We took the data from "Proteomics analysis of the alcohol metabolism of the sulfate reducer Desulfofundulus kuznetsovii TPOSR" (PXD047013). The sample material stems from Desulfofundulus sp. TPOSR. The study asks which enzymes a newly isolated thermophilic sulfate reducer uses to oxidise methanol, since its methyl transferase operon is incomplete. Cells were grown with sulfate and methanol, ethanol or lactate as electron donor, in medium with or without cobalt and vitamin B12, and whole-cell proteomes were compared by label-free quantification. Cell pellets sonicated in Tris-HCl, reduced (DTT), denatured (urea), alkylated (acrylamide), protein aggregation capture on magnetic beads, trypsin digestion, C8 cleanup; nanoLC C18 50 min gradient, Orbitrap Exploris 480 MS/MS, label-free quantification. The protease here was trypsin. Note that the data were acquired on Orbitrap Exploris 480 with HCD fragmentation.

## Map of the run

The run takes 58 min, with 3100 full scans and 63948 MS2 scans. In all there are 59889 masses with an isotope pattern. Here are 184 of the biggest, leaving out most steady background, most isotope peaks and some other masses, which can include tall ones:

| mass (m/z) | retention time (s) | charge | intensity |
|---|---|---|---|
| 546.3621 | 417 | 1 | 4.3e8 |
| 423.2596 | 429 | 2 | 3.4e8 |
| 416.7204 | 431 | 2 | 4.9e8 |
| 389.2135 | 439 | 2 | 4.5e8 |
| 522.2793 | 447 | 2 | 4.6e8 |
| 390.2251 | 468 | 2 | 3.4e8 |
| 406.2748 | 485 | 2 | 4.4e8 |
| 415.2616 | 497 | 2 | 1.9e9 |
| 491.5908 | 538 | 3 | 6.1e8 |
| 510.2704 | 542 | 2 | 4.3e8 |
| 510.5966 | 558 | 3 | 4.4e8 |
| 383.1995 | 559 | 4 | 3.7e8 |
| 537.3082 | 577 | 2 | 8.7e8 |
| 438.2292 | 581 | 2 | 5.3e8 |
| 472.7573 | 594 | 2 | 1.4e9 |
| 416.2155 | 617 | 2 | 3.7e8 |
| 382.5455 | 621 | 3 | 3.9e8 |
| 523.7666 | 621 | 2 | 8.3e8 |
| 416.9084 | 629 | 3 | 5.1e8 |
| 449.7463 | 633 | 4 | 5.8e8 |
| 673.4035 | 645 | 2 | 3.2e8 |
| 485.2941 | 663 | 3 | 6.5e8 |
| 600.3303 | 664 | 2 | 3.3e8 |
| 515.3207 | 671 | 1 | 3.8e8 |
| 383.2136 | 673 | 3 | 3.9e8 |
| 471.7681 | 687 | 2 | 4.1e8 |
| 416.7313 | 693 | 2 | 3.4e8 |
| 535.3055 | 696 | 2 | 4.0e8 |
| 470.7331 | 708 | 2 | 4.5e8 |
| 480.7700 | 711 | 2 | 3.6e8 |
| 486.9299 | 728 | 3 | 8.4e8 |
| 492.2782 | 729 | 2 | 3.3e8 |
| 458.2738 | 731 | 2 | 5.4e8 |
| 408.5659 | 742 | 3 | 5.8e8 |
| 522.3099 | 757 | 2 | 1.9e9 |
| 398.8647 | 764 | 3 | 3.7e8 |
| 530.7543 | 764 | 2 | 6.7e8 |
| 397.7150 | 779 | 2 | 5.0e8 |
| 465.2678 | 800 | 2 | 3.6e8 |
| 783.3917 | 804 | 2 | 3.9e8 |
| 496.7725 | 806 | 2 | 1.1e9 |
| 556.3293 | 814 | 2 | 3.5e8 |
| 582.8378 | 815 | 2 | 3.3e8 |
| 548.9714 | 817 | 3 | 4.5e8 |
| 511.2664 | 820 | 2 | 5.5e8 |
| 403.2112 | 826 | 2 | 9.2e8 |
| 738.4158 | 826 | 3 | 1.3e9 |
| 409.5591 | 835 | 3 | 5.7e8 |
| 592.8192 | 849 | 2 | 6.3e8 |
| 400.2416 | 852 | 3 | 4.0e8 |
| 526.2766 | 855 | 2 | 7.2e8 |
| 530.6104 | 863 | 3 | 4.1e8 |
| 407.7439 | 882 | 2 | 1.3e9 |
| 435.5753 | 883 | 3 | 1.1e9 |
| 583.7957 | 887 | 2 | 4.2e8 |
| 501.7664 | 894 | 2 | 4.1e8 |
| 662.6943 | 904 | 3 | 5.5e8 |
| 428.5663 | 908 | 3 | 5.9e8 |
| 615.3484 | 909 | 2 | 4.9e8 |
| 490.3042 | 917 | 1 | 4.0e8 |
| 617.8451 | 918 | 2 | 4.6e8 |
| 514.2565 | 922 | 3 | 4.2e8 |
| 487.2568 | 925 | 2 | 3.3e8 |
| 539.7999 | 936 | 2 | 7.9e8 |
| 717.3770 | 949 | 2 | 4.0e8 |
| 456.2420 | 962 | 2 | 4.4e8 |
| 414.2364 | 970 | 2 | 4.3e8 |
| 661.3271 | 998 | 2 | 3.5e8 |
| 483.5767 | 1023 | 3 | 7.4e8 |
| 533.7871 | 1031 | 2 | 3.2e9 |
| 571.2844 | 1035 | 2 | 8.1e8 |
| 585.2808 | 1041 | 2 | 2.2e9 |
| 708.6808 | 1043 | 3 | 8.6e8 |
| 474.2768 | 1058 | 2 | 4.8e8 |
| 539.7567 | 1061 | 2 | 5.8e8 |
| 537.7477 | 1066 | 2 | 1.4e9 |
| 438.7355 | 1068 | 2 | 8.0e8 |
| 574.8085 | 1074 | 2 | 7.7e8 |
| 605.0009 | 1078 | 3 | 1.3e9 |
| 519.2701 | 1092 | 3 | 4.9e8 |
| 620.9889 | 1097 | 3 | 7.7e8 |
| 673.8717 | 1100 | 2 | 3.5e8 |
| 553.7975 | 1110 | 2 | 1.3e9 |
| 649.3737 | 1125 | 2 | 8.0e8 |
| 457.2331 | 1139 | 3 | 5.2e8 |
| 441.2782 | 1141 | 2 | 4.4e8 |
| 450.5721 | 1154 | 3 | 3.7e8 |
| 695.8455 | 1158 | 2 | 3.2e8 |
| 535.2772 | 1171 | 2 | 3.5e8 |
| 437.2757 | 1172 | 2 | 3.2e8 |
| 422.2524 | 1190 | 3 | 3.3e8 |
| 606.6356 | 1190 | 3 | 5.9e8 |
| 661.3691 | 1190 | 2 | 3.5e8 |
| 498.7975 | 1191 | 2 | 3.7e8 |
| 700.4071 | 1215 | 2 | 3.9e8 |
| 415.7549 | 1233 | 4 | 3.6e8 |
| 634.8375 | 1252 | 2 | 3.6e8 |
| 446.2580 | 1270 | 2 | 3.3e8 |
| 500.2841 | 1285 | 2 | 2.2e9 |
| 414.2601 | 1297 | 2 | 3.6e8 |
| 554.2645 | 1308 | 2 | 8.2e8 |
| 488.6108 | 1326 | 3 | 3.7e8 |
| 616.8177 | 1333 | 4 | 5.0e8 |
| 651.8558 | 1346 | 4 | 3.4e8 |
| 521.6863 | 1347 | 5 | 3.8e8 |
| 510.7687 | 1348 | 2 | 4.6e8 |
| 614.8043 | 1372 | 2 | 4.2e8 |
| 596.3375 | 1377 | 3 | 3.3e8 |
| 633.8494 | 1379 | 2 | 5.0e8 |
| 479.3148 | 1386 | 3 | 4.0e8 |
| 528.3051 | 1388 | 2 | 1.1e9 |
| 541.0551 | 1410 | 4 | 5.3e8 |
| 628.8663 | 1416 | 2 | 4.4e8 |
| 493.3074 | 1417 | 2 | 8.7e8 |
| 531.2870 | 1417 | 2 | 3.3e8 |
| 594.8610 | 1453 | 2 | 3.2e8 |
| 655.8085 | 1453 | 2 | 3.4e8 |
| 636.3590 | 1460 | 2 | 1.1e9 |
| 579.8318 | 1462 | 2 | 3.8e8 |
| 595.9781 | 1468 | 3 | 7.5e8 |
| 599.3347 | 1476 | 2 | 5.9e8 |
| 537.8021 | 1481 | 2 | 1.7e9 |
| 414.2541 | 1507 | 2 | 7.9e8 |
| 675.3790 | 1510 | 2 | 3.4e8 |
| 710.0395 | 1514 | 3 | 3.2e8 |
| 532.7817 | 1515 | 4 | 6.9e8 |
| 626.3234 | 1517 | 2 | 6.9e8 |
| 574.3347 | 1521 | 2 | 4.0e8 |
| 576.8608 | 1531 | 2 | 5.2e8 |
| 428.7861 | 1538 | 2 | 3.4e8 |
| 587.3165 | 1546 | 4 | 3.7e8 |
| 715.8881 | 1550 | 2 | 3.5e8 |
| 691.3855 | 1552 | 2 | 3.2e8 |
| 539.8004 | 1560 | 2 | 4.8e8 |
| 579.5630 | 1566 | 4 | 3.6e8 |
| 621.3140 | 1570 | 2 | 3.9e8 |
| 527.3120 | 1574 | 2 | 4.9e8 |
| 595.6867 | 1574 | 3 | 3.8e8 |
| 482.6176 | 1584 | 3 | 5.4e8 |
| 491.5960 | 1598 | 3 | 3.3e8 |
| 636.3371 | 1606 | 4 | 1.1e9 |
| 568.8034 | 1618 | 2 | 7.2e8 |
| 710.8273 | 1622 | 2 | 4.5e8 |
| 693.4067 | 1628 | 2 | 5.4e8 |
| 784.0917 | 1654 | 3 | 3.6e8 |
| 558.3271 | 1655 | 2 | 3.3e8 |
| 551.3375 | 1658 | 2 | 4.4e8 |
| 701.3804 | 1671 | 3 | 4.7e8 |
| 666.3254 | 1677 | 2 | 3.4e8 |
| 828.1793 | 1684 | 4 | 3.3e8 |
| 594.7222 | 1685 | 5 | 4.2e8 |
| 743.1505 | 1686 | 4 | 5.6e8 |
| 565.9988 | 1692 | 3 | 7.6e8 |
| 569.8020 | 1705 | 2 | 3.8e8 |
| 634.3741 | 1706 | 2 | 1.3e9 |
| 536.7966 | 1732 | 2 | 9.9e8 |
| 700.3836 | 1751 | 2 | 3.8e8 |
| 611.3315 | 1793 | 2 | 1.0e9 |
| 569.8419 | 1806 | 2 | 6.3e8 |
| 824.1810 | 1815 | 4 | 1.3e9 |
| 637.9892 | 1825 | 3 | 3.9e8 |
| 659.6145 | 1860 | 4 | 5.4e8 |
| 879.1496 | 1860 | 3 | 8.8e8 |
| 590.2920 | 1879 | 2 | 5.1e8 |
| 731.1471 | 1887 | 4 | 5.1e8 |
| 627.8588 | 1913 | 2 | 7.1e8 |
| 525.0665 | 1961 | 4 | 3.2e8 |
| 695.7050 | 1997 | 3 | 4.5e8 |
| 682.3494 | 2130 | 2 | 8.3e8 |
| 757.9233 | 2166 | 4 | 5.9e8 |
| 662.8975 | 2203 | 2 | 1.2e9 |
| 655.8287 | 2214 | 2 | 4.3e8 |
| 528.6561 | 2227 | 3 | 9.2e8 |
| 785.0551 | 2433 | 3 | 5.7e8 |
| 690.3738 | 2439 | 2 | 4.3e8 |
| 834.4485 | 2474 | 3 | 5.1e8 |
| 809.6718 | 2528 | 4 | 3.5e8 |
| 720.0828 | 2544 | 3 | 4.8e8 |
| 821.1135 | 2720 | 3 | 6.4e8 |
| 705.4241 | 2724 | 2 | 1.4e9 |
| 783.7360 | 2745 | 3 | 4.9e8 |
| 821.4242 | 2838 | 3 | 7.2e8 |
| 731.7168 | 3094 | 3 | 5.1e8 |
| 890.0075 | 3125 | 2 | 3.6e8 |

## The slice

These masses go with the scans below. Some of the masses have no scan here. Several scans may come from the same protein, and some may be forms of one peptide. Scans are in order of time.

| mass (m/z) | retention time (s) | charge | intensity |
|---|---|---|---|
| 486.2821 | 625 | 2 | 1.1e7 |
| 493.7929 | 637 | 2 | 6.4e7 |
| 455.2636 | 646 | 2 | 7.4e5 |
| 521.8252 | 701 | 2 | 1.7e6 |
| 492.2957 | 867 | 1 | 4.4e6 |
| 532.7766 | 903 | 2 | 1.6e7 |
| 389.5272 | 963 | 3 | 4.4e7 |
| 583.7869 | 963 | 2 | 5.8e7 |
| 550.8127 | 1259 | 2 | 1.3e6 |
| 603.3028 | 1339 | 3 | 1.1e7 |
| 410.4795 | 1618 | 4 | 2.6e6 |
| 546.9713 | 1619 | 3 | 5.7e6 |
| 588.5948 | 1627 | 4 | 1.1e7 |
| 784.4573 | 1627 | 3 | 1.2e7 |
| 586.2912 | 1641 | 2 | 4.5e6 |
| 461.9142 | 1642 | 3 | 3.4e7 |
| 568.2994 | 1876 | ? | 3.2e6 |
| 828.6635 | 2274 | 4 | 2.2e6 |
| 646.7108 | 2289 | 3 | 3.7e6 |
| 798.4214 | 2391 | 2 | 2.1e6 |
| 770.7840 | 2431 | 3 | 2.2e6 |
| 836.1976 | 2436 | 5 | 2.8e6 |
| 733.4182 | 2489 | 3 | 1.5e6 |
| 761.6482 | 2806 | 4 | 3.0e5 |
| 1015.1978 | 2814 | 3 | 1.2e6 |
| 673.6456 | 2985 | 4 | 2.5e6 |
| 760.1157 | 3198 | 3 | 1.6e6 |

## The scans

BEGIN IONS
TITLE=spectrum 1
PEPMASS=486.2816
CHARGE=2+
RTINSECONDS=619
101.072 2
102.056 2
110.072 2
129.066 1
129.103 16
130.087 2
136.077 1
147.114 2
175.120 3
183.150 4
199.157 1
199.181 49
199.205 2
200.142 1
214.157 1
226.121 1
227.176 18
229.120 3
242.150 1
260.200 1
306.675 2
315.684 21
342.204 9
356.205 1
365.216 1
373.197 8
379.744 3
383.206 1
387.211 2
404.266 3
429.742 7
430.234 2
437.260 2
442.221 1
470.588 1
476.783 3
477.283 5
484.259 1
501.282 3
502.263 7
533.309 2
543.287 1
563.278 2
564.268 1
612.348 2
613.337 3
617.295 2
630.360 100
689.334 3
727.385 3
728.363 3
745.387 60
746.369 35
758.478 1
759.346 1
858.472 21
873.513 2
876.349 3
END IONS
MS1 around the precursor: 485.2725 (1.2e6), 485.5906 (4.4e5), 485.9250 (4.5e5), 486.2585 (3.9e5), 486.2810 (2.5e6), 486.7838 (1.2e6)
Match: ILDPERTK (99%)
From: Tyrosine--tRNA ligase (tyrS, A0A1M6F513, Desulfofundulus thermosubterraneus)
Peak annotations:
  630.360 y5
  745.387 y6
  199.181 a2
  315.684 y5 2+
  858.472 y7
  227.176 b2
  129.103 y1-H2O
  342.204 b3
  373.197 y6 2+
  429.742 y7 2+
  404.266 y3
  613.337 y5-NH3
  229.120 internal LD
  728.363 y6-NH3
  102.056 Imm-E
  147.114 y1
  612.348 y5-H2O
  533.309 y4
  130.087 y1-NH3
  306.675 y5-H2O 2+
  383.206 internal PER

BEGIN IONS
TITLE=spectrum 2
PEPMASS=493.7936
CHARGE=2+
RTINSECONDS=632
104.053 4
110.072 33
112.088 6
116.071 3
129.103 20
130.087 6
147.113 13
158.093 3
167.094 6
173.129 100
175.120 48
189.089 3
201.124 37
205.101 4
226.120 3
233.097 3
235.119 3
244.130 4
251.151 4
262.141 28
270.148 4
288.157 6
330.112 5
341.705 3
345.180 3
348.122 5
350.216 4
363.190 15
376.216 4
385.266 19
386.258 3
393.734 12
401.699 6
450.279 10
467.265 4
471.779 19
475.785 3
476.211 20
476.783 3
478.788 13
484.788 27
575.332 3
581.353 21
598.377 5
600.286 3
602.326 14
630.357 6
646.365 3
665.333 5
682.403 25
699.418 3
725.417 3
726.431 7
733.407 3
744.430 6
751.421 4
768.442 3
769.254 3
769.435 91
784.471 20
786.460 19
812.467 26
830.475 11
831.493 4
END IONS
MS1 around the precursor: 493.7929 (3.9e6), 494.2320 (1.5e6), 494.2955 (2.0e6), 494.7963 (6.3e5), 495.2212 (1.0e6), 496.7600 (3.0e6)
Match: SLSTGRPLR (99%)
From: Tyrosine--tRNA ligase (tyrS, A0A1M6F513, Desulfofundulus thermosubterraneus)
Peak annotations:
  173.129 a2
  769.435 y7-NH3
  175.120 y1
  201.124 b2
  484.788 parent-H2O 2+
  812.467 b8
  682.403 y6-NH3
  581.353 y5-NH3
  784.471 a8
  786.460 y7
  602.326 b6
  393.734 y7 2+
  450.279 y8 2+
  288.157 b3
  112.088 Imm-R-NH3
  598.377 y5
  350.216 y6 2+
  270.148 b3-H2O
  768.442 y7-H2O
  699.418 y6
  158.093 y1-NH3
  189.089 internal ST
  341.705 y6-NH3 2+

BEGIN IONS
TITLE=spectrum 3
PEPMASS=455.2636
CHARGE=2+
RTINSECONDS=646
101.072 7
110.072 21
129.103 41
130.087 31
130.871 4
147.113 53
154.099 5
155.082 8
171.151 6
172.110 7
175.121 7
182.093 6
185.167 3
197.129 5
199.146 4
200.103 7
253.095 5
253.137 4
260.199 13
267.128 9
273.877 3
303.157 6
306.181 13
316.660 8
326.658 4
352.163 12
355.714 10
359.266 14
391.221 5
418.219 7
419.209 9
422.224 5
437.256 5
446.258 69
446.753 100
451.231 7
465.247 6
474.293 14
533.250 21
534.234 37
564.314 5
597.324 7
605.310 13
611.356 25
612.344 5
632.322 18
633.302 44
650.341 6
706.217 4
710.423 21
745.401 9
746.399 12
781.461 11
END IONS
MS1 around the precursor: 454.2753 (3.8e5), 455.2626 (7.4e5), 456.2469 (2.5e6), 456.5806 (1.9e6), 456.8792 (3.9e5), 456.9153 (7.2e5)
Match: QAVHDVLK (99%)
From: UPF0122 protein GFC01_07965 (GFC01_07965, A0A6N7ISY2, Desulfofundulus thermobenzoicus)
Peak annotations:
  446.753 parent-NH3 2+
  446.258 parent-H2O 2+
  147.113 y1
  633.302 b6-NH3
  129.103 y1-H2O
  534.234 b5-NH3
  130.087 y1-NH3
  611.356 y5
  110.072 Imm-H
  533.250 b5-H2O
  710.423 y6
  632.322 b6-H2O
  474.293 y4
  359.266 y3
  306.181 y5 2+
  260.199 y2
  352.163 internal VHD
  781.461 y7
  355.714 y6 2+
  745.401 b7-H2O
  267.128 b5-H2O 2+
  419.209 b4-NH3
  316.660 b6-H2O 2+
  101.072 a1
  200.103 b2
  451.231 internal VHDV
  172.110 a2
  418.219 b4-H2O
  182.093 b2-H2O
  465.247 internal HDVL
  253.095 internal HD

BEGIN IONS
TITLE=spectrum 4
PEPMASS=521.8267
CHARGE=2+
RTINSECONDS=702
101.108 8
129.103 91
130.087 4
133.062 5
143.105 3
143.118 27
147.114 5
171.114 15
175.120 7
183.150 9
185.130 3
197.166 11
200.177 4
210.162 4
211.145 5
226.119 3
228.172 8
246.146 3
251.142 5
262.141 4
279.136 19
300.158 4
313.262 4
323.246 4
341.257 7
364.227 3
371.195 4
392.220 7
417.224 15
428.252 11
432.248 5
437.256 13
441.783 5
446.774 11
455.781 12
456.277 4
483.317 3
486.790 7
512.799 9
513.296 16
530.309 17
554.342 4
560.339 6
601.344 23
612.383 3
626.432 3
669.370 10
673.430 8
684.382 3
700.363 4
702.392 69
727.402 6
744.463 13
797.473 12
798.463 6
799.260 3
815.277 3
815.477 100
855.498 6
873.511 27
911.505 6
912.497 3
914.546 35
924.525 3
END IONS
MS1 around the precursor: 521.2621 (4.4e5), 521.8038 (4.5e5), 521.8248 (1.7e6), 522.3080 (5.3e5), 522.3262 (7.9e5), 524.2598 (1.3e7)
Match: KVITAIGGQR (99%)
From: Type IV pilus assembly protein PilM (SAMN02745219_01734, A0A1M6GH21, Desulfofundulus thermosubterraneus)
Peak annotations:
  815.477 y8
  702.392 y7
  914.546 y9
  143.118 internal IG-CO
  601.344 y6
  530.309 y5
  171.114 internal IG
  417.224 y4
  797.473 y8-H2O
  228.172 b2
  101.108 a1
  341.257 b3
  175.120 y1
  211.145 b2-NH3
  200.177 a2
  323.246 b3-H2O
  210.162 b2-H2O
  313.262 a3
  185.130 internal AI
  684.382 y7-H2O
  626.432 b6

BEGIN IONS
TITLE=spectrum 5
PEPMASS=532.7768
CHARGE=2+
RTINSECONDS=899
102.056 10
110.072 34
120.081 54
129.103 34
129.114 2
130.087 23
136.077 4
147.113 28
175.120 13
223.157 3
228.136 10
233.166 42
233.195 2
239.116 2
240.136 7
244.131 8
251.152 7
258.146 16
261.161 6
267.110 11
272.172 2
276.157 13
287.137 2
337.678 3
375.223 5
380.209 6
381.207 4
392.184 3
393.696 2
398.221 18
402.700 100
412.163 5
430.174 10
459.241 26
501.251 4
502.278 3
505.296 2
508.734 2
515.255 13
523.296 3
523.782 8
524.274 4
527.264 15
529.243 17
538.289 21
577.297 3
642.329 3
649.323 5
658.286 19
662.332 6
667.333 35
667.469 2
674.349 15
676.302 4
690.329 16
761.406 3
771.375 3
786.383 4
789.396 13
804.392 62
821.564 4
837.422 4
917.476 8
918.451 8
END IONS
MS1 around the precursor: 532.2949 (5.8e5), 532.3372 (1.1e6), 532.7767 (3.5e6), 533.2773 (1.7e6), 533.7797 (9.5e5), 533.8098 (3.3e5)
Match: FLHEYVEK (99%)
From: Pyruvate, phosphate dikinase (SAMN02745219_00017, A0A1M6A5N3, Desulfofundulus thermosubterraneus)
Peak annotations:
  402.700 y6 2+
  804.392 y6
  120.081 Imm-F
  233.166 a2
  667.333 y5
  110.072 Imm-H
  129.103 y1-H2O
  147.113 y1
  459.241 y7 2+
  130.087 y1-NH3
  538.289 y4
  398.221 b3
  529.243 internal HEYV
  258.146 y2-H2O
  690.329 b5
  527.264 b4
  276.157 y2
  789.396 b6
  267.110 internal HE
  430.174 internal HEY
  102.056 Imm-E
  917.476 y7
  251.152 internal LH
  662.332 a5
  261.161 b2
  380.209 b3-H2O
  649.323 y5-H2O
  375.223 y3
  412.163 internal HEY-H2O
  136.077 Imm-Y
  786.383 y6-H2O
  761.406 a6
  392.184 internal EYV
  223.157 internal LH-CO
  239.116 internal HE-CO
  393.696 y6-H2O 2+

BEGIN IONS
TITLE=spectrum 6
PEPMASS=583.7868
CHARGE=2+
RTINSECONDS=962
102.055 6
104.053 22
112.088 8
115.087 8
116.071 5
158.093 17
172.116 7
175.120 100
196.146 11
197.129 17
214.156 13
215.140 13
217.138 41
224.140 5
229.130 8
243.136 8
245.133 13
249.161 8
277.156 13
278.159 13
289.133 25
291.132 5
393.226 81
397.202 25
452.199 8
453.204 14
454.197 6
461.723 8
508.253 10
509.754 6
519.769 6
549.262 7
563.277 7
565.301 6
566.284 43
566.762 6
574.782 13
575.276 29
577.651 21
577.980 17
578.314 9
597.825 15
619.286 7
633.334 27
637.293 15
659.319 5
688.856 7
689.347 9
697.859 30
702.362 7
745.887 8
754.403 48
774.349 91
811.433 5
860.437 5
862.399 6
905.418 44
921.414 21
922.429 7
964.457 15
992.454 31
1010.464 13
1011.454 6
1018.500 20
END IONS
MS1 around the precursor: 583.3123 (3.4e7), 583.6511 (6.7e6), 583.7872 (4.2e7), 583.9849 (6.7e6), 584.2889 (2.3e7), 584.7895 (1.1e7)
Match: MLEREDFAR (99%)
From: Tyrosine--tRNA ligase (tyrS, A0A1M6F513, Desulfofundulus thermosubterraneus)
Peak annotations:
  175.120 y1
  774.349 b6
  393.226 y3
  905.418 y7-NH3
  217.138 a2
  992.454 b8
  575.276 parent-NH3 2+
  397.202 y6 2+
  104.053 Imm-M
  921.414 b7
  1018.500 y8-NH3
  158.093 y1-NH3
  637.293 y5
  964.457 a8
  574.782 parent-H2O 2+
  215.140 internal LE-CO
  245.133 b2
  508.253 y4
  243.136 internal LE
  112.088 Imm-R-NH3
  229.130 y2-NH3
  461.723 y7 2+
  619.286 y5-H2O
  509.754 y8-NH3 2+
  102.055 Imm-E
  659.319 b5

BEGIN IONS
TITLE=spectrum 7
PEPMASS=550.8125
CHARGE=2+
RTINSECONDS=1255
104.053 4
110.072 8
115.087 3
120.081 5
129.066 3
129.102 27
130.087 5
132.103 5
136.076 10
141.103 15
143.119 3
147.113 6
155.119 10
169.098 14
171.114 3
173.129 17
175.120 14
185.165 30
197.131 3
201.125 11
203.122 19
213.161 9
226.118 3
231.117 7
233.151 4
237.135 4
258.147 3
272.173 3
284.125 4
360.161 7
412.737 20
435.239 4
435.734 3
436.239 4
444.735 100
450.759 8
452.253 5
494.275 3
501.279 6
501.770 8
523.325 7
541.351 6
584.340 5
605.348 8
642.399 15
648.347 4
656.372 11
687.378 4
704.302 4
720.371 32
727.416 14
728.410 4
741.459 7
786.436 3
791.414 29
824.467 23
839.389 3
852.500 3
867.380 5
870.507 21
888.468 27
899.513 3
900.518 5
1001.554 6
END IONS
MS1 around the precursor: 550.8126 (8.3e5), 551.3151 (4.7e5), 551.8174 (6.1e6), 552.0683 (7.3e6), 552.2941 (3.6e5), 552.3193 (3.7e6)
Match: LVPADGM[+15.9949]IIR (99%)
From: Tyrosine--tRNA ligase (tyrS, A0A1M6F513, Desulfofundulus thermosubterraneus)
Peak annotations:
  444.735 y8 2+
  720.371 y6
  185.165 a2
  791.414 y7
  888.468 y8
  824.467 y8-CH4SO
  412.737 y8-CH4SO 2+
  727.416 y7-CH4SO
  175.120 y1
  213.161 b2
  605.348 y5
  541.351 y5-CH4SO
  284.125 internal PAD
  104.053 Imm-M
  436.239 y8-H2O 2+ isotope
  435.734 y8-H2O 2+
  494.275 y9 2+

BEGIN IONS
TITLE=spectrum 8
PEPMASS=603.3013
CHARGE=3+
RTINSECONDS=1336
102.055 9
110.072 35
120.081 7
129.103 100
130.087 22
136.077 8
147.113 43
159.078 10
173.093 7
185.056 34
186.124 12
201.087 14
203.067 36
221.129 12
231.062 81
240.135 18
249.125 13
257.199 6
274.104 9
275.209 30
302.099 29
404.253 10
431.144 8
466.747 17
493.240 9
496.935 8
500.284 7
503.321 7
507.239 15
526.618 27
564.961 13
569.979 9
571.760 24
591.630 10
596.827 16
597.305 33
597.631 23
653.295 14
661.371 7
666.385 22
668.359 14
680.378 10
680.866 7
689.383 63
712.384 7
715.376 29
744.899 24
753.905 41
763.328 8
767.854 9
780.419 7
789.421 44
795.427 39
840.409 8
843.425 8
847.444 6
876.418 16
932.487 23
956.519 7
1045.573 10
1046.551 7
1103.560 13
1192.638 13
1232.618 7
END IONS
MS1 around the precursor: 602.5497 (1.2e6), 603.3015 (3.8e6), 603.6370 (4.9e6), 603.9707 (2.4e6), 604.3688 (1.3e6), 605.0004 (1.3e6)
Match: DDAEGKFLHEYVEKK (99%)
From: Pyruvate, phosphate dikinase (SAMN02745219_00017, A0A1M6A5N3, Desulfofundulus thermosubterraneus)
Peak annotations:
  129.103 y1-H2O
  231.062 b2
  689.383 y11 2+
  789.421 y13 2+
  147.113 y1
  753.905 y12 2+
  795.427 y6
  203.067 a2
  110.072 Imm-H
  597.305 parent-H2O 3+
  275.209 y2
  302.099 b3
  526.618 y13 3+
  571.760 b10 2+
  744.899 y12-H2O 2+
  932.487 y7
  597.631 parent-NH3 3+
  130.087 y1-NH3
  666.385 y5
  466.747 y7 2+
  596.827 y9 2+
  876.418 b8
  507.239 b9 2+
  653.295 b11 2+
  201.087 internal AE
  564.961 y14 3+
  1192.638 y9
  186.124 internal GK
  1045.573 y8
  404.253 y3
  680.378 y11-H2O 2+
  102.055 Imm-E
  274.104 a3
  136.077 Imm-Y
  431.144 b4
  763.328 b7
  173.093 internal AE-CO
  503.321 y4
  680.866 y11-NH3 2+
  780.419 y13-H2O 2+
  120.081 Imm-F
  257.199 y2-H2O

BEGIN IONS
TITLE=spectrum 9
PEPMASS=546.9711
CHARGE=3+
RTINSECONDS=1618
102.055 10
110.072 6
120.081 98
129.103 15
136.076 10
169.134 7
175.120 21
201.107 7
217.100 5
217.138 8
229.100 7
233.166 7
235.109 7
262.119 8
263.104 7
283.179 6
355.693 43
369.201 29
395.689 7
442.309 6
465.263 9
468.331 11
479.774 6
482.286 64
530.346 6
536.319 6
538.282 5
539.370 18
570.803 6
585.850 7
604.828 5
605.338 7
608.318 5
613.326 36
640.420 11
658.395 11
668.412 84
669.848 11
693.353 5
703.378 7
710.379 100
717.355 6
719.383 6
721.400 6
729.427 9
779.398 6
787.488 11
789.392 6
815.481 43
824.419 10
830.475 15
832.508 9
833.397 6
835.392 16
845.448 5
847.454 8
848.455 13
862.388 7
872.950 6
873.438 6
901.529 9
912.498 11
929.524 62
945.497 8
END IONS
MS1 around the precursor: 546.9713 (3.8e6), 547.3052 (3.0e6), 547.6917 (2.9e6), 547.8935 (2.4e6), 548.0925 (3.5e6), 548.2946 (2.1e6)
Match: VRVLAEFNPMLGHR (99%)
From: Pyruvate, phosphate dikinase (SAMN02745219_00017, A0A1M6A5N3, Desulfofundulus thermosubterraneus)
Peak annotations:
  710.379 y6
  120.081 Imm-F
  668.412 b6
  482.286 y4
  929.524 b8
  355.693 y6 2+
  815.481 b7
  613.326 y5
  369.201 y3
  175.120 y1
  539.370 b5
  912.498 b8-NH3
  468.331 b4
  787.488 a7
  640.420 a6
  824.419 y7
  102.055 Imm-E
  901.529 a8
  465.263 b8 2+
  262.119 internal FN
  201.107 internal PM-CO
  229.100 internal PM
  570.803 b10-NH3 2+
  110.072 Imm-H
  693.353 y6-NH3

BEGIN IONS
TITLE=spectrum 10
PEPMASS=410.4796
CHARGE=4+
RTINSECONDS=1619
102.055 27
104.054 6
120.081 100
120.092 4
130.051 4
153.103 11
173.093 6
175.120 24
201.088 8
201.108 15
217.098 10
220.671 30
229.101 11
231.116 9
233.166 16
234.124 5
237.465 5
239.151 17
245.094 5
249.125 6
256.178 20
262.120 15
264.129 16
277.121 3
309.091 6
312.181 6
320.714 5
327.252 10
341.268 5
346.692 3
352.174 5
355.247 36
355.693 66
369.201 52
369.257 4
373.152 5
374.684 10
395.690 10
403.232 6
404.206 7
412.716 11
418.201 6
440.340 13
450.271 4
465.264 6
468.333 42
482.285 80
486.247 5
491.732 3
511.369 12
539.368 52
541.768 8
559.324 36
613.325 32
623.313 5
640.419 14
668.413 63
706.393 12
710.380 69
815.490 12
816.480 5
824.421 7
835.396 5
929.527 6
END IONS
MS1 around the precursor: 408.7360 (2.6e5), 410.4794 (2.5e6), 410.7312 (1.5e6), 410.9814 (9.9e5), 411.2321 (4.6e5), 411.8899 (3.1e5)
The same neutral mass as scan 9, at another charge and at about the same time. Shared peaks include scan 9's b8 2+, y1, y3, y4, y5, y6, y6 2+ and y7.
Match: VRVLAEFNPMLGHR (99%)
From: Pyruvate, phosphate dikinase (SAMN02745219_00017, A0A1M6A5N3, Desulfofundulus thermosubterraneus)
Peak annotations:
  120.081 Imm-F
  482.285 y4
  710.380 y6
  355.693 y6 2+
  668.413 b6
  369.201 y3
  539.368 b5
  468.333 b4
  355.247 b3
  613.325 y5
  102.055 Imm-E
  175.120 y1
  256.178 b2
  239.151 b2-NH3
  262.120 internal FN
  201.108 internal PM-CO
  640.419 a6
  815.490 b7
  229.101 internal PM
  412.716 y7 2+
  327.252 a3
  541.768 y9-H2O 2+
  201.088 internal AE
  824.421 y7
  404.206 y7-NH3 2+
  465.264 b8 2+
  312.181 y2
  249.125 internal EF-CO
  929.527 b8
  104.054 Imm-M
  173.093 internal AE-CO
  234.124 internal FN-CO
  237.465 y6 3+
  486.247 y8 2+
  352.174 y3-NH3
  277.121 internal EF

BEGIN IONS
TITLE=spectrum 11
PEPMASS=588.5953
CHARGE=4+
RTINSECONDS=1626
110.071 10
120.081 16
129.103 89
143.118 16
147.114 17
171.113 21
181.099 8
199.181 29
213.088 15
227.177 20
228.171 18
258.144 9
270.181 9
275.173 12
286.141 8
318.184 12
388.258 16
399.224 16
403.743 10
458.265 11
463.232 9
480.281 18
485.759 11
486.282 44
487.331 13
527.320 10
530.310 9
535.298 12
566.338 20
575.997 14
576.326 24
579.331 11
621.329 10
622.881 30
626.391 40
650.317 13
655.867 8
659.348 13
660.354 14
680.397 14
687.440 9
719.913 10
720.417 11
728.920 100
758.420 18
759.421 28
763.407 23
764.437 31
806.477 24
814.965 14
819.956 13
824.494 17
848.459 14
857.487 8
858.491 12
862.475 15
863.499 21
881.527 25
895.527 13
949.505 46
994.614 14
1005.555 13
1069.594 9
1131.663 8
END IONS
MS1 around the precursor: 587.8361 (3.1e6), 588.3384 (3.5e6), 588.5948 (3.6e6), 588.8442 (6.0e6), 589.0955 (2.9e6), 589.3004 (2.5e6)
Match: VKLGLDPTAPDIHLGHTVVLQK (99%)
From: Tyrosine--tRNA ligase (tyrS, A0A1M6F513, Desulfofundulus thermosubterraneus)
Peak annotations:
  728.920 y13 2+
  129.103 y1-H2O
  486.282 y13 3+
  626.391 b6
  764.437 b15 2+
  622.881 y11 2+
  881.527 y8
  576.326 y16 3+ isotope
  806.477 b8-H2O
  171.113 internal LG
  863.499 y16 2+
  566.338 y10 2+
  228.171 b2
  147.114 y1
  824.494 b8
  143.118 internal LG-CO
  399.224 internal LGLD
  388.258 y3
  213.088 internal DP
  994.614 y9
  575.997 y16 3+
  680.397 y12 2+
  814.965 y15 2+
  895.527 b9
  487.331 y4
  275.173 y2
  720.417 y13-NH3 2+
  403.743 b8-H2O 2+
  110.071 Imm-H
  719.913 y13-H2O 2+
  258.144 y2-NH3
  463.232 internal PDIH
  687.440 y6
  1131.663 y10
  286.141 internal GLD

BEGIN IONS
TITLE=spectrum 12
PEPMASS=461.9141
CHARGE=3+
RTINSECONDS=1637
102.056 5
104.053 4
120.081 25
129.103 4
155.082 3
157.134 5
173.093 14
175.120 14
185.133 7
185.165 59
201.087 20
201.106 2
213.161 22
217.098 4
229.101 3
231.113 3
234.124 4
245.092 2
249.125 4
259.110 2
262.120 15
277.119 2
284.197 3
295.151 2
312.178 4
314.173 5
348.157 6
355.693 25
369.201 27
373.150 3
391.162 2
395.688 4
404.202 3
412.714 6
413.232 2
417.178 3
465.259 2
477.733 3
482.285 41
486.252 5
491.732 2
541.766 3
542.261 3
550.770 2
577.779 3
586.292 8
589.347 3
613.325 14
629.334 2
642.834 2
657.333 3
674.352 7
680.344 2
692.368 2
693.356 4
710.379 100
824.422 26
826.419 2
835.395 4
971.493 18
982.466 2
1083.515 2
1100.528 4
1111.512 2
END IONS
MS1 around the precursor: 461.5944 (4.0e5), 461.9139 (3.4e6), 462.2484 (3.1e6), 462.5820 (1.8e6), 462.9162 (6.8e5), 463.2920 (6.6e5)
Against scan 10, the neutral mass is about 255.17 Da lighter. The peaks in common include that scan's y3, y4, y5, y6, y6 2+, y7, y7 2+ and y8 2+. Moved by the same mass: scan 10's b4 to 213.161 (b2 here), b5 to 284.197 (b3 here), b8 to 674.352 (b6 here).
Match: VLAEFNPMLGHR (99%)
From: Pyruvate, phosphate dikinase (SAMN02745219_00017, A0A1M6A5N3, Desulfofundulus thermosubterraneus)
Peak annotations:
  710.379 y6
  185.165 a2
  482.285 y4
  369.201 y3
  824.422 y7
  355.693 y6 2+
  120.081 Imm-F
  213.161 b2
  201.087 internal AE
  971.493 y8
  262.120 internal FN
  175.120 y1
  173.093 internal AE-CO
  613.325 y5
  586.292 y10 2+
  674.352 b6
  348.157 internal AEF
  412.714 y7 2+
  314.173 internal LAE
  486.252 y8 2+
  102.056 Imm-E
  312.178 y2
  234.124 internal FN-CO
  1100.528 y9
  104.053 Imm-M
  693.356 y6-NH3
  249.125 internal EF-CO
  373.150 internal EFN-H2O
  284.197 b3
  542.261 y9-NH3 2+
  229.101 internal PM
  577.779 y10-NH3 2+
  404.202 y7-NH3 2+
  657.333 b6-NH3
  477.733 y8-NH3 2+
  541.766 y9-H2O 2+
  259.110 internal EF-H2O
  550.770 y9 2+
  201.106 internal PM-CO
  642.834 y11 2+
  277.119 internal EF
  692.368 parent 2+
  391.162 internal EFN
  295.151 y2-NH3
  465.259 y4-NH3
  1083.515 y9-NH3

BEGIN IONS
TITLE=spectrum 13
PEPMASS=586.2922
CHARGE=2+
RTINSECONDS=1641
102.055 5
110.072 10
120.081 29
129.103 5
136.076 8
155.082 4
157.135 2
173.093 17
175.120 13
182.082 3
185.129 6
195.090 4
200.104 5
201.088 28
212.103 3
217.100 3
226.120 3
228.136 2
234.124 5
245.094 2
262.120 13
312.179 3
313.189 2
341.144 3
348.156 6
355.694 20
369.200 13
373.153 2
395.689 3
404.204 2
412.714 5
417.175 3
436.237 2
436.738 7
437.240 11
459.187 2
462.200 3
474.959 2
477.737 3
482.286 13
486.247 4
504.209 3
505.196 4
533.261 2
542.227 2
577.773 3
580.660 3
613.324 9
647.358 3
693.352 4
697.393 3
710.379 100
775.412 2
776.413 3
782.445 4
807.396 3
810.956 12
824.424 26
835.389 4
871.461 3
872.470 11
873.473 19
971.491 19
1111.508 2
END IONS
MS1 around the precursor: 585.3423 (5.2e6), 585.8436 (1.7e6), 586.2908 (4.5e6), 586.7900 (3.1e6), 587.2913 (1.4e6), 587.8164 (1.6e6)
Compared with scan 12, this peptide measures about 212.15 Da lighter. The two peak together, so the shorter may have broken off the longer in the ion source. The peaks in common include that scan's y4, y5, y6, y6 2+, y7, y7 2+, y8 and y8 2+. Shifted by that mass: scan 12's b6 to 462.200 (b4 here).
Match: AEFNPMLGHR (99%)
From: Pyruvate, phosphate dikinase (SAMN02745219_00017, A0A1M6A5N3, Desulfofundulus thermosubterraneus)
Peak annotations:
  710.379 y6
  120.081 Imm-F
  201.088 b2
  824.424 y7
  355.694 y6 2+
  971.491 y8
  173.093 a2
  369.200 y3
  262.120 internal FN
  175.120 y1
  482.286 y4
  110.072 Imm-H
  613.324 y5
  348.156 b3
  412.714 y7 2+
  102.055 Imm-E
  234.124 internal FN-CO
  486.247 y8 2+
  195.090 internal GH
  693.352 y6-NH3
  477.737 y8-NH3 2+
  577.773 parent-NH3 2+
  462.200 b4
  212.103 internal NP
  312.179 y2
  807.396 y7-NH3
  542.227 b5-NH3
  404.204 y7-NH3 2+

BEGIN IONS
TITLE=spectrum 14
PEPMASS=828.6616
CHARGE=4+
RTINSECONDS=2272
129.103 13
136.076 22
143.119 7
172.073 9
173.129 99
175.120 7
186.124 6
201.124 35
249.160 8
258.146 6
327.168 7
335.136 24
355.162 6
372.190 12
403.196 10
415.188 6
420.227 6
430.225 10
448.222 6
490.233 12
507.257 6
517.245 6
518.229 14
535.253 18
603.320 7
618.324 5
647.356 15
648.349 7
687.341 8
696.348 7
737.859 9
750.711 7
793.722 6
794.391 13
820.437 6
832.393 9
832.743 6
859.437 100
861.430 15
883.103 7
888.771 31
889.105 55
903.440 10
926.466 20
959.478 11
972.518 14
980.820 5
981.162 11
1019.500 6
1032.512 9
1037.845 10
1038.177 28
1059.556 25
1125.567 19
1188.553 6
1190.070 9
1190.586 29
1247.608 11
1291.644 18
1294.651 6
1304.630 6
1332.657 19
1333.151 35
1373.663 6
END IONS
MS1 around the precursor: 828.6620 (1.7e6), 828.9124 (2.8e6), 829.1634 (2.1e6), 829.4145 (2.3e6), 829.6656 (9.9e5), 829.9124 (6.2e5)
Match: SLGNYIGIDEPPREMYGKTMSLPDELMVR (99%)
From: Tyrosine--tRNA ligase (tyrS, A0A1M6F513, Desulfofundulus thermosubterraneus)
Peak annotations:
  859.437 y7
  173.129 a2
  889.105 b24 3+
  1333.151 b24 2+
  201.124 b2
  888.771 y23 3+
  1190.586 y10
  1038.177 y27 3+ isotope
  1059.556 y9
  335.136 internal GNY
  136.076 Imm-Y
  926.466 y24 3+
  1332.657 y23 2+
  1125.567 y19 2+
  1291.644 y11
  535.253 b5
  647.356 y5
  518.229 b5-NH3
  972.518 y8
  372.190 b4
  981.162 y25 3+ isotope
  1247.608 y21 2+
  430.225 y7 2+
  1037.845 y27 3+
  1190.070 y20 2+
  172.073 internal GN
  687.341 b7-H2O
  175.120 y1
  750.711 y19 3+
  186.124 internal GK
  258.146 b3
  355.162 b4-NH3
  793.722 y20 3+
  448.222 internal LGNY
  507.257 a5
  415.188 internal GIDE
  1019.500 y17-H2O 2+
  517.245 b5-H2O
  980.820 y25 3+

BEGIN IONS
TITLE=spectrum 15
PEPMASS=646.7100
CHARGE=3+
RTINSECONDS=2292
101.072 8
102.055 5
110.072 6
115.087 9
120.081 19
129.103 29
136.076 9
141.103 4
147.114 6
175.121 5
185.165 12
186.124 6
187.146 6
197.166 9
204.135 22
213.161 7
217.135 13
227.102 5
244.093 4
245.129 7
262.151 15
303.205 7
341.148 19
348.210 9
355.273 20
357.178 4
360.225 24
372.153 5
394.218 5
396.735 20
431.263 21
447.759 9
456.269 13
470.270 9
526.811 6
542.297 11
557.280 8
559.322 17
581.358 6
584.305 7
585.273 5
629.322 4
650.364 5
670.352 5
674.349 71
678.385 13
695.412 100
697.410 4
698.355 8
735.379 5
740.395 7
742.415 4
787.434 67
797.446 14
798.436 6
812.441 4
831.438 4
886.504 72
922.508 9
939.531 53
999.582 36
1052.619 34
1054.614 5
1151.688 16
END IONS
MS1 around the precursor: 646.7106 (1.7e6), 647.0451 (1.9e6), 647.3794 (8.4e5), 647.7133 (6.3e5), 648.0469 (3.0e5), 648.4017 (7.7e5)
Match: KILPENPFIVLDQAGVGK (99%)
From: Pyruvate, phosphate dikinase (SAMN02745219_00017, A0A1M6A5N3, Desulfofundulus thermosubterraneus)
Peak annotations:
  695.412 b6
  886.504 y9
  674.349 y7
  787.434 y8
  939.531 b8
  999.582 y10
  1052.619 b9
  129.103 y1-H2O
  360.225 y4
  204.135 y2
  431.263 y5
  396.735 b7 2+
  355.273 b3
  120.081 Imm-F
  341.148 internal PEN
  559.322 y6
  1151.688 b10
  678.385 b6-NH3
  217.135 internal PF-CO
  185.165 internal IV-CO
  542.297 y6-NH3
  470.270 b8 2+
  922.508 b8-NH3
  348.210 b6 2+
  101.072 Imm-Q
  698.355 internal PENPFI
  245.129 internal PF
  213.161 internal IV
  303.205 y3
  147.114 y1
  526.811 b9 2+
  186.124 y2-H2O
  585.273 internal PENPF
  394.218 y8 2+
  102.055 Imm-E
  372.153 internal DQAG
  227.102 internal PE
  244.093 internal EN
  357.178 internal LDQ

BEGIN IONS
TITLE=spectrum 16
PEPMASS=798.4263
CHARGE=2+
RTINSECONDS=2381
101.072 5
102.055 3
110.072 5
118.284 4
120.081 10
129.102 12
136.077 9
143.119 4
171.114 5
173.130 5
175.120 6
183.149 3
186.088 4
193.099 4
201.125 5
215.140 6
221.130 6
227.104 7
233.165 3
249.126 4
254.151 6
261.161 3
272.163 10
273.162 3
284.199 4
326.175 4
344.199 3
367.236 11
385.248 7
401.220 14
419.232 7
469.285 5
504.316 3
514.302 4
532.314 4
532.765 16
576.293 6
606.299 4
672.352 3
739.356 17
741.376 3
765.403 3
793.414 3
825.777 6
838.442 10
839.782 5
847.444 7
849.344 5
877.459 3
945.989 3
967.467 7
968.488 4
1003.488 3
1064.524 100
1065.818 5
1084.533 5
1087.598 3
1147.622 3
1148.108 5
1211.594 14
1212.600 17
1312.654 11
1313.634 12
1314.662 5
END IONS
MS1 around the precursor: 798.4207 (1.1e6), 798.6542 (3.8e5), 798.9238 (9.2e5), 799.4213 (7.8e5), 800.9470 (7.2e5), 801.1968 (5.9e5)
Match: LGITFPEVYAMQAR (90%)
From: Pyruvate, phosphate dikinase (SAMN02745219_00017, A0A1M6A5N3, Desulfofundulus thermosubterraneus)
Peak annotations:
  1064.524 y9
  739.356 y6
  1212.600 y10 isotope
  532.765 y9 2+
  1211.594 y10
  367.236 b4-H2O
  1312.654 y11
  120.081 Imm-F
  272.163 internal GIT
  136.077 Imm-Y
  967.467 y8
  419.232 internal GITF
  385.248 b4
  227.104 internal PE
  576.293 y5
  254.151 internal GIT-H2O
  221.130 internal TF-CO
  175.120 y1
  215.140 internal IT
  171.114 b2
  101.072 Imm-Q
  532.314 b5
  514.302 b5-H2O
  143.119 a2
  326.175 internal PEV
  249.126 internal TF
  606.299 y10 2+
  284.199 b3
  102.055 Imm-E

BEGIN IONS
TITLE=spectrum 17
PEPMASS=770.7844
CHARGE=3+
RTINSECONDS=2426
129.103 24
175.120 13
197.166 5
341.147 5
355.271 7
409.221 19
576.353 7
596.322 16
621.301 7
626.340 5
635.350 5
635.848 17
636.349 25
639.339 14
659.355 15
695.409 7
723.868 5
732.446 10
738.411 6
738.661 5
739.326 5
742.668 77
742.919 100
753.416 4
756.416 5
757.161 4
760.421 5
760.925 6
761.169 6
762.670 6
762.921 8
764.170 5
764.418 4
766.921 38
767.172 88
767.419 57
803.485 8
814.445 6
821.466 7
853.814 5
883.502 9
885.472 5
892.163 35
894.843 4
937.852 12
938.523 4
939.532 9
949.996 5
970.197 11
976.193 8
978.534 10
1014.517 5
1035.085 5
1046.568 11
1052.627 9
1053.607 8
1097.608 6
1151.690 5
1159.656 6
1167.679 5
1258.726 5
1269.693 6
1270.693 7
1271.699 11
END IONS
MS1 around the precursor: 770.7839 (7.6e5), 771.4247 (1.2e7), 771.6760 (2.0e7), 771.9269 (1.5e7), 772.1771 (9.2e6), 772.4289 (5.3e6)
Relative to scan 15, this peptide measures about 372.22 Da heavier. Shared peaks include that scan's b3, b6, b8, b9 and b10. Shifted by that mass: scan 15's y2 to 576.353 (y5 here), y4 to 732.446 (y7 here), y5 to 803.485 (y8 here), y7 to 1046.568 (y10 here), y8 to 1159.656 (y11 here).
Match: KILPENPFIVLDQAGVGKLMK (90%)
From: Pyruvate, phosphate dikinase (SAMN02745219_00017, A0A1M6A5N3, Desulfofundulus thermosubterraneus)
Peak annotations:
  129.103 y1-H2O
  1046.568 y10
  732.446 y7
  978.534 y18 2+
  1052.627 b9
  939.532 b8
  803.485 y8
  355.271 b3
  576.353 y5
  695.409 b6
  1159.656 y11
  1258.726 y12
  1151.690 b10
  1035.085 y19 2+

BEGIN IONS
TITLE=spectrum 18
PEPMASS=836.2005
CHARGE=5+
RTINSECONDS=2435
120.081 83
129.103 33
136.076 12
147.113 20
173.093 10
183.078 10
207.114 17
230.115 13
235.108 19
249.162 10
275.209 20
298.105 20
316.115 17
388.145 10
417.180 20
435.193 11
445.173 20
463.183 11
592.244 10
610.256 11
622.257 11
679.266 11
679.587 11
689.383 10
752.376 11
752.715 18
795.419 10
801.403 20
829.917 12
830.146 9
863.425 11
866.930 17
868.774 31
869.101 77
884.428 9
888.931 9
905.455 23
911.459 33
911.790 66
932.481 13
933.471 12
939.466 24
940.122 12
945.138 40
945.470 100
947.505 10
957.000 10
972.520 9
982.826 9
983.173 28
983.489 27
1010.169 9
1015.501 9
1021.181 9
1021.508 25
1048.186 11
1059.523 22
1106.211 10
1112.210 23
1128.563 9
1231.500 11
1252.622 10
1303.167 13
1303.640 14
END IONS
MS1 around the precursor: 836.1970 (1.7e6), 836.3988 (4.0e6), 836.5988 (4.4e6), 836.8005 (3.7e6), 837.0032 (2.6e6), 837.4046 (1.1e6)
Relative to scan 8, the neutral mass is about 2369.08 Da heavier. Shared peaks include scan 8's y1, y2, y6, y7 and y11 2+.
Match: EADFFSFGTNDLTQTTFGFSRDDAEGKFLHEYVEKK (90%)
From: Pyruvate, phosphate dikinase (SAMN02745219_00017, A0A1M6A5N3, Desulfofundulus thermosubterraneus)
Peak annotations:
  945.470 y24 3+ isotope
  120.081 Imm-F
  869.101 y22 3+ isotope
  911.790 y23 3+ isotope
  945.138 y24 3+
  911.459 y23 3+
  129.103 y1-H2O
  868.774 y22 3+
  1021.508 y26 3+ isotope
  147.113 y1
  298.105 b3-H2O
  445.173 b4-H2O
  275.209 y2
  801.403 y20 3+
  752.715 y19 3+ isotope
  316.115 b3
  932.481 y7
  136.076 Imm-Y
  679.266 b6-H2O
  463.183 b4
  1231.500 b11
  752.376 y19 3+
  610.256 b5
  173.093 a2
  388.145 internal GTND
  592.244 b5-H2O
  795.419 y6
  183.078 b2-H2O
  689.383 y11 2+
  982.826 y25 3+
  1021.181 y26 3+

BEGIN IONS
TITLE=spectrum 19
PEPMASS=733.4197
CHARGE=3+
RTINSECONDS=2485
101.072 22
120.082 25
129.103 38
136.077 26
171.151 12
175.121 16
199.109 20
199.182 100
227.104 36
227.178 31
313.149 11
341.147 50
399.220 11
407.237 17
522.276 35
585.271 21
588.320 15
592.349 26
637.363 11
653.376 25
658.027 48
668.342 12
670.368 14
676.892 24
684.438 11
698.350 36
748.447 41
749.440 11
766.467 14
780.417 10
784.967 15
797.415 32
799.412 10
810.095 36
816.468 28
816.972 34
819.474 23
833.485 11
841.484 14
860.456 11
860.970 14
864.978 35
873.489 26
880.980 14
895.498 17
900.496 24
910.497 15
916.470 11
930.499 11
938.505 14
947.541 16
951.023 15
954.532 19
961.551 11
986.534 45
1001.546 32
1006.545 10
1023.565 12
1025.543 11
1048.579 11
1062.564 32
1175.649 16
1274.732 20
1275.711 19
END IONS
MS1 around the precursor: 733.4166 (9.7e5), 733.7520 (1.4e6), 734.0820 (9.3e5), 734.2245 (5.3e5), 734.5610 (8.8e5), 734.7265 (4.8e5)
Match: ILPENPFIVLDQAGVGKLM[+15.9949]K (99%)
From: Pyruvate, phosphate dikinase (SAMN02745219_00017, A0A1M6A5N3, Desulfofundulus thermosubterraneus)
Peak annotations:
  199.182 a2
  341.147 internal PEN
  658.027 y18 3+
  986.534 y18 2+
  748.447 y7
  129.103 y1-H2O
  698.350 internal PENPFI
  864.978 y16-NH3 2+
  816.972 y15 2+ isotope
  1062.564 y10
  227.178 b2
  816.468 y15 2+
  592.349 y5
  873.489 y16 2+
  120.082 Imm-F
  819.474 y8
  101.072 Imm-Q
  585.271 internal PENPF
  1274.732 y12
  954.532 y18-CH4SO 2+
  407.237 y3
  1175.649 y11
  947.541 y9
  588.320 y11 2+
  841.484 y16-CH4SO 2+
  930.499 y9-NH3
  1006.545 b9-NH3

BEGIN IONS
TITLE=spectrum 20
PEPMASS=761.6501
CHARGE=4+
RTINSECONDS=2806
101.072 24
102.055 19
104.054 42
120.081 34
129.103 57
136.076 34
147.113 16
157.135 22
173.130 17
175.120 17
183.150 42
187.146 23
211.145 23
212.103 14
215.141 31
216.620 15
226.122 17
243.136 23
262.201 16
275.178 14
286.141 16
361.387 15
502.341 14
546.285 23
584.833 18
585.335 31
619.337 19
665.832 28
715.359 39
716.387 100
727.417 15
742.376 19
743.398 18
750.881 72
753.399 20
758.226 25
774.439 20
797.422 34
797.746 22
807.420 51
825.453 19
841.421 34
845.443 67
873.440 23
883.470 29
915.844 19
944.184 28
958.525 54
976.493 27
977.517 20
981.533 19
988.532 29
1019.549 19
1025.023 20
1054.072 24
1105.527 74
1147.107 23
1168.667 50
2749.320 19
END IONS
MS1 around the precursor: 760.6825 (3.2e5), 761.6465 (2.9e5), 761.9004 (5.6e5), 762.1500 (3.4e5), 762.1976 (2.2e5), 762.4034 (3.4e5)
Match: TLQREYGQEPQVAIMMPILEGLDGVQK (99%)
From: Tyrosine--tRNA ligase (tyrS, A0A1M6F513, Desulfofundulus thermosubterraneus)
Peak annotations:
  716.387 y7
  1105.527 b9
  750.881 b13 2+
  845.443 y8
  129.103 y1-H2O
  958.525 y9
  807.420 b14 2+
  1168.667 y11
  104.054 Imm-M
  183.150 internal PI-CO
  715.359 b12 2+
  136.076 Imm-Y
  215.141 b2
  665.832 b11 2+
  976.493 b8
  101.072 Imm-Q
  243.136 internal LE
  546.285 y5
  187.146 a2
  211.145 internal PI
  102.055 Imm-E
  742.376 b13-NH3 2+
  584.833 y11 2+
  226.122 internal PQ
  286.141 internal GLD
  147.113 y1

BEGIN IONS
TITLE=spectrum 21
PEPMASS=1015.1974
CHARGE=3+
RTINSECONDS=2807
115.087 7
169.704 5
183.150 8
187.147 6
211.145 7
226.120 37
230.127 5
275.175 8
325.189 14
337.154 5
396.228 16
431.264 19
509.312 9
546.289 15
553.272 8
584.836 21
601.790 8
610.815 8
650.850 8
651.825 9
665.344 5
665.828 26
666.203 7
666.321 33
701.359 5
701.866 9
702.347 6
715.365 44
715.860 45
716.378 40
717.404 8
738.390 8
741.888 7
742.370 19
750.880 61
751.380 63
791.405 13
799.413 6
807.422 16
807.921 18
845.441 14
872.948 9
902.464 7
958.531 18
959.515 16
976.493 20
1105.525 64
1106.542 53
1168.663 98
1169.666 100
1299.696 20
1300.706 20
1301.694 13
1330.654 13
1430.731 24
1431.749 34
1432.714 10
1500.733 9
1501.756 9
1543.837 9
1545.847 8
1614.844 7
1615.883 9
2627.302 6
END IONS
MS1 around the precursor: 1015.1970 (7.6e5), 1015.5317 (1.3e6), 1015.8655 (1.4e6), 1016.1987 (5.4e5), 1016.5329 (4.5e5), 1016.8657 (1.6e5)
The same neutral mass as scan 20, at another charge and at about the same time. Shared peaks include scan 20's b12 2+, b13 2+, b14 2+, y5, y8, y9, y11 and y11 2+.
Match: TLQREYGQEPQVAIMMPILEGLDGVQK (99%)
From: Tyrosine--tRNA ligase (tyrS, A0A1M6F513, Desulfofundulus thermosubterraneus)
Peak annotations:
  1169.666 y11 isotope
  1168.663 y11
  1105.525 b9
  751.380 b13 2+ isotope
  750.880 b13 2+
  715.860 y13 2+
  715.365 b12 2+
  226.120 internal PQ
  665.828 b11 2+
  1430.731 y13
  584.836 y11 2+
  1300.706 y12 isotope
  1299.696 y12
  976.493 b8
  431.264 y4
  742.370 b13-NH3 2+
  807.921 y15 2+
  958.531 y9
  396.228 internal PQVA
  807.422 b14 2+
  546.289 y5
  325.189 b3-H2O
  845.441 y8
  1330.654 b11
  791.405 b6
  872.948 b15 2+
  1500.733 b13
  509.312 internal PQVAI
  1543.837 y14
  183.150 internal PI-CO
  275.175 y2
  553.272 b9 2+
  601.790 b10 2+
  741.888 b13-H2O 2+
  211.145 internal PI
  1614.844 y15
  187.147 a2
  799.413 y15-NH3 2+

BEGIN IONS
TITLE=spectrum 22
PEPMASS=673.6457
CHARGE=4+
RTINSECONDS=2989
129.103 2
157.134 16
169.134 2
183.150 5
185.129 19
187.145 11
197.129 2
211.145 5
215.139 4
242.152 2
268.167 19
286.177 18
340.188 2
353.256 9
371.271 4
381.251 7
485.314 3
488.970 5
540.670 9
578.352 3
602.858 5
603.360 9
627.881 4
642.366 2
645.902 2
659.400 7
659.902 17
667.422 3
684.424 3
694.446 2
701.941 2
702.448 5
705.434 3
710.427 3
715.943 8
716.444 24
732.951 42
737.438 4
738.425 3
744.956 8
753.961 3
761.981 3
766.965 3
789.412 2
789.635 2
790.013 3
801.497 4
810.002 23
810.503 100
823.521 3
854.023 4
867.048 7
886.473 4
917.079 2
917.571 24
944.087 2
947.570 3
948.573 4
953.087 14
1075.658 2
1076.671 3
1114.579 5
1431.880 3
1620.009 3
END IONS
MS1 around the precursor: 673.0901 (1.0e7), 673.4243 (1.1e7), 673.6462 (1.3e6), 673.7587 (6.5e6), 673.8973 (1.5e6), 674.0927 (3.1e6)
Match: EGVKVFPEVEIPLVGEVRELALLR (90%)
From: Pyruvate, phosphate dikinase (SAMN02745219_00017, A0A1M6A5N3, Desulfofundulus thermosubterraneus)
Peak annotations:
  732.951 y13 2+
  1114.579 b10
  488.970 y13 3+
  854.023 y15 2+
  886.473 b8
  627.881 y11 2+
  578.352 y10 2+
  684.424 y12 2+
  485.314 y8 2+
  642.366 b6-H2O

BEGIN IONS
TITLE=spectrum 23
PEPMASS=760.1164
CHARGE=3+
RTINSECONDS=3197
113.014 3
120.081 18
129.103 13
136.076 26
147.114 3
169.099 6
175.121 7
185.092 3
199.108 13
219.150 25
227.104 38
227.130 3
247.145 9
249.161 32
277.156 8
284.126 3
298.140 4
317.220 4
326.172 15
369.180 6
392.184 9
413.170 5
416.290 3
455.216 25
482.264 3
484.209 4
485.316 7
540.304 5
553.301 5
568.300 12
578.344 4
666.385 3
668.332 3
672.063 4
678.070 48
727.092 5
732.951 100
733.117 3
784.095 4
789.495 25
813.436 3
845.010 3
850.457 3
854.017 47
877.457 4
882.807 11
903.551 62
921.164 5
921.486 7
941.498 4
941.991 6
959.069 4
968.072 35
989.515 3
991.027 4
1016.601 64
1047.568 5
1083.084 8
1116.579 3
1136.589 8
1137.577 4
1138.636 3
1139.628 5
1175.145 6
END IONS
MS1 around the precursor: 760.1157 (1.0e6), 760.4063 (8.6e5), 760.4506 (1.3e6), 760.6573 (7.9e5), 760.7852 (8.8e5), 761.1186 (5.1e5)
Compared with scan 22, this peptide measures about 413.23 Da lighter. The peaks in common include scan 22's y8 2+, y10 2+, y13 2+ and y15 2+.
Match: VFPEVEIPLVGEVRELALLR (90%)
From: Pyruvate, phosphate dikinase (SAMN02745219_00017, A0A1M6A5N3, Desulfofundulus thermosubterraneus)
Peak annotations:
  732.951 y13 2+
  1016.601 y18 2+
  903.551 y16 2+
  678.070 y18 3+
  854.017 y15 2+
  227.104 internal PE
  968.072 y17 2+
  789.495 y14 2+
  219.150 a2
  455.216 internal PEVE
  120.081 Imm-F
  326.172 internal PEV
  199.108 internal PE-CO
  568.300 internal PEVEI
  247.145 b2
  485.316 y8 2+
  175.121 y1
  727.092 y19 3+
  959.069 y17-H2O 2+
  578.344 y10 2+
  845.010 y15-H2O 2+
Apparently also in the isolation window: LYDPAEALALVKEMASAKFDETVEVAVK [z=4] - y1 147.114, b2 277.156, y3 317.220, b3 392.184, y4 416.290, y9 989.515, y10 1136.589

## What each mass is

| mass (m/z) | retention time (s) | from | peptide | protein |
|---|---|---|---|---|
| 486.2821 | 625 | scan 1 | ILDPERTK | tyrS |
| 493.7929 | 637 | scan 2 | SLSTGRPLR | tyrS |
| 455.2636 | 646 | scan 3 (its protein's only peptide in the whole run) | QAVHDVLK | UPF0122 protein GFC01_07965 (A0A6N7ISY2) (rests on one peptide) |
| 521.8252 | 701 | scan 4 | KVITAIGGQR | Type IV pilus assembly protein PilM (A0A1M6GH21) |
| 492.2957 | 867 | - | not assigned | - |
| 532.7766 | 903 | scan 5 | FLHEYVEK | Pyruvate, phosphate dikinase (A0A1M6A5N3) |
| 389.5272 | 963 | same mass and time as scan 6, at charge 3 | MLEREDFAR | tyrS |
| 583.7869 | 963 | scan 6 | MLEREDFAR | tyrS |
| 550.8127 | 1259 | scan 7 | LVPADGM[+15.9949]IIR | tyrS |
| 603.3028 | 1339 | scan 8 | DDAEGKFLHEYVEKK | Pyruvate, phosphate dikinase (A0A1M6A5N3) |
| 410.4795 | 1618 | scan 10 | VRVLAEFNPMLGHR | Pyruvate, phosphate dikinase (A0A1M6A5N3) |
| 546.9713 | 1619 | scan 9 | VRVLAEFNPMLGHR | Pyruvate, phosphate dikinase (A0A1M6A5N3) |
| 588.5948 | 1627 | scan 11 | VKLGLDPTAPDIHLGHTVVLQK | tyrS |
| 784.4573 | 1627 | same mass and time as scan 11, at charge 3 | VKLGLDPTAPDIHLGHTVVLQK | tyrS |
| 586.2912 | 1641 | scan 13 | AEFNPMLGHR | Pyruvate, phosphate dikinase (A0A1M6A5N3) |
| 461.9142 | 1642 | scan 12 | VLAEFNPMLGHR | Pyruvate, phosphate dikinase (A0A1M6A5N3) |
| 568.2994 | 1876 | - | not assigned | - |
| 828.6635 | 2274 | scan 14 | SLGNYIGIDEPPREMYGKTMSLPDELMVR | tyrS |
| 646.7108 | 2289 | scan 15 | KILPENPFIVLDQAGVGK | Pyruvate, phosphate dikinase (A0A1M6A5N3) |
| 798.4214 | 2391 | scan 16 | LGITFPEVYAMQAR | Pyruvate, phosphate dikinase (A0A1M6A5N3) |
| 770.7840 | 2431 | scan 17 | KILPENPFIVLDQAGVGKLMK | Pyruvate, phosphate dikinase (A0A1M6A5N3) |
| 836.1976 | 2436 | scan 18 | EADFFSFGTNDLTQTTFGFSRDDAEGKFLHEYVEKK | Pyruvate, phosphate dikinase (A0A1M6A5N3) |
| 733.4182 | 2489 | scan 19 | ILPENPFIVLDQAGVGKLM[+15.9949]K | Pyruvate, phosphate dikinase (A0A1M6A5N3) |
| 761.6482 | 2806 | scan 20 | TLQREYGQEPQVAIMMPILEGLDGVQK | tyrS |
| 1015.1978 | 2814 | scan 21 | TLQREYGQEPQVAIMMPILEGLDGVQK | tyrS |
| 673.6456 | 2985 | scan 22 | EGVKVFPEVEIPLVGEVRELALLR | Pyruvate, phosphate dikinase (A0A1M6A5N3) |
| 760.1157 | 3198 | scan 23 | VFPEVEIPLVGEVRELALLR | Pyruvate, phosphate dikinase (A0A1M6A5N3) |

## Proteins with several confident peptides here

- Scans 1, 2, 6, 7, 11, 14, 20 and 21: 7 peptides of Tyrosine--tRNA ligase (tyrS, A0A1M6F513, Desulfofundulus thermosubterraneus). These scans cover residues 31-61, 115-122, 150-158, 204-230, 234-262 and 386-395 of its 408 residues.
- Scans 5, 8, 9, 10, 12, 13, 15, 16, 17, 18, 19, 22 and 23: 12 peptides of Pyruvate, phosphate dikinase (SAMN02745219_00017, A0A1M6A5N3, Desulfofundulus thermosubterraneus). These scans cover residues 658-671, 675-688, 700-723 and 764-819 of its 880 residues.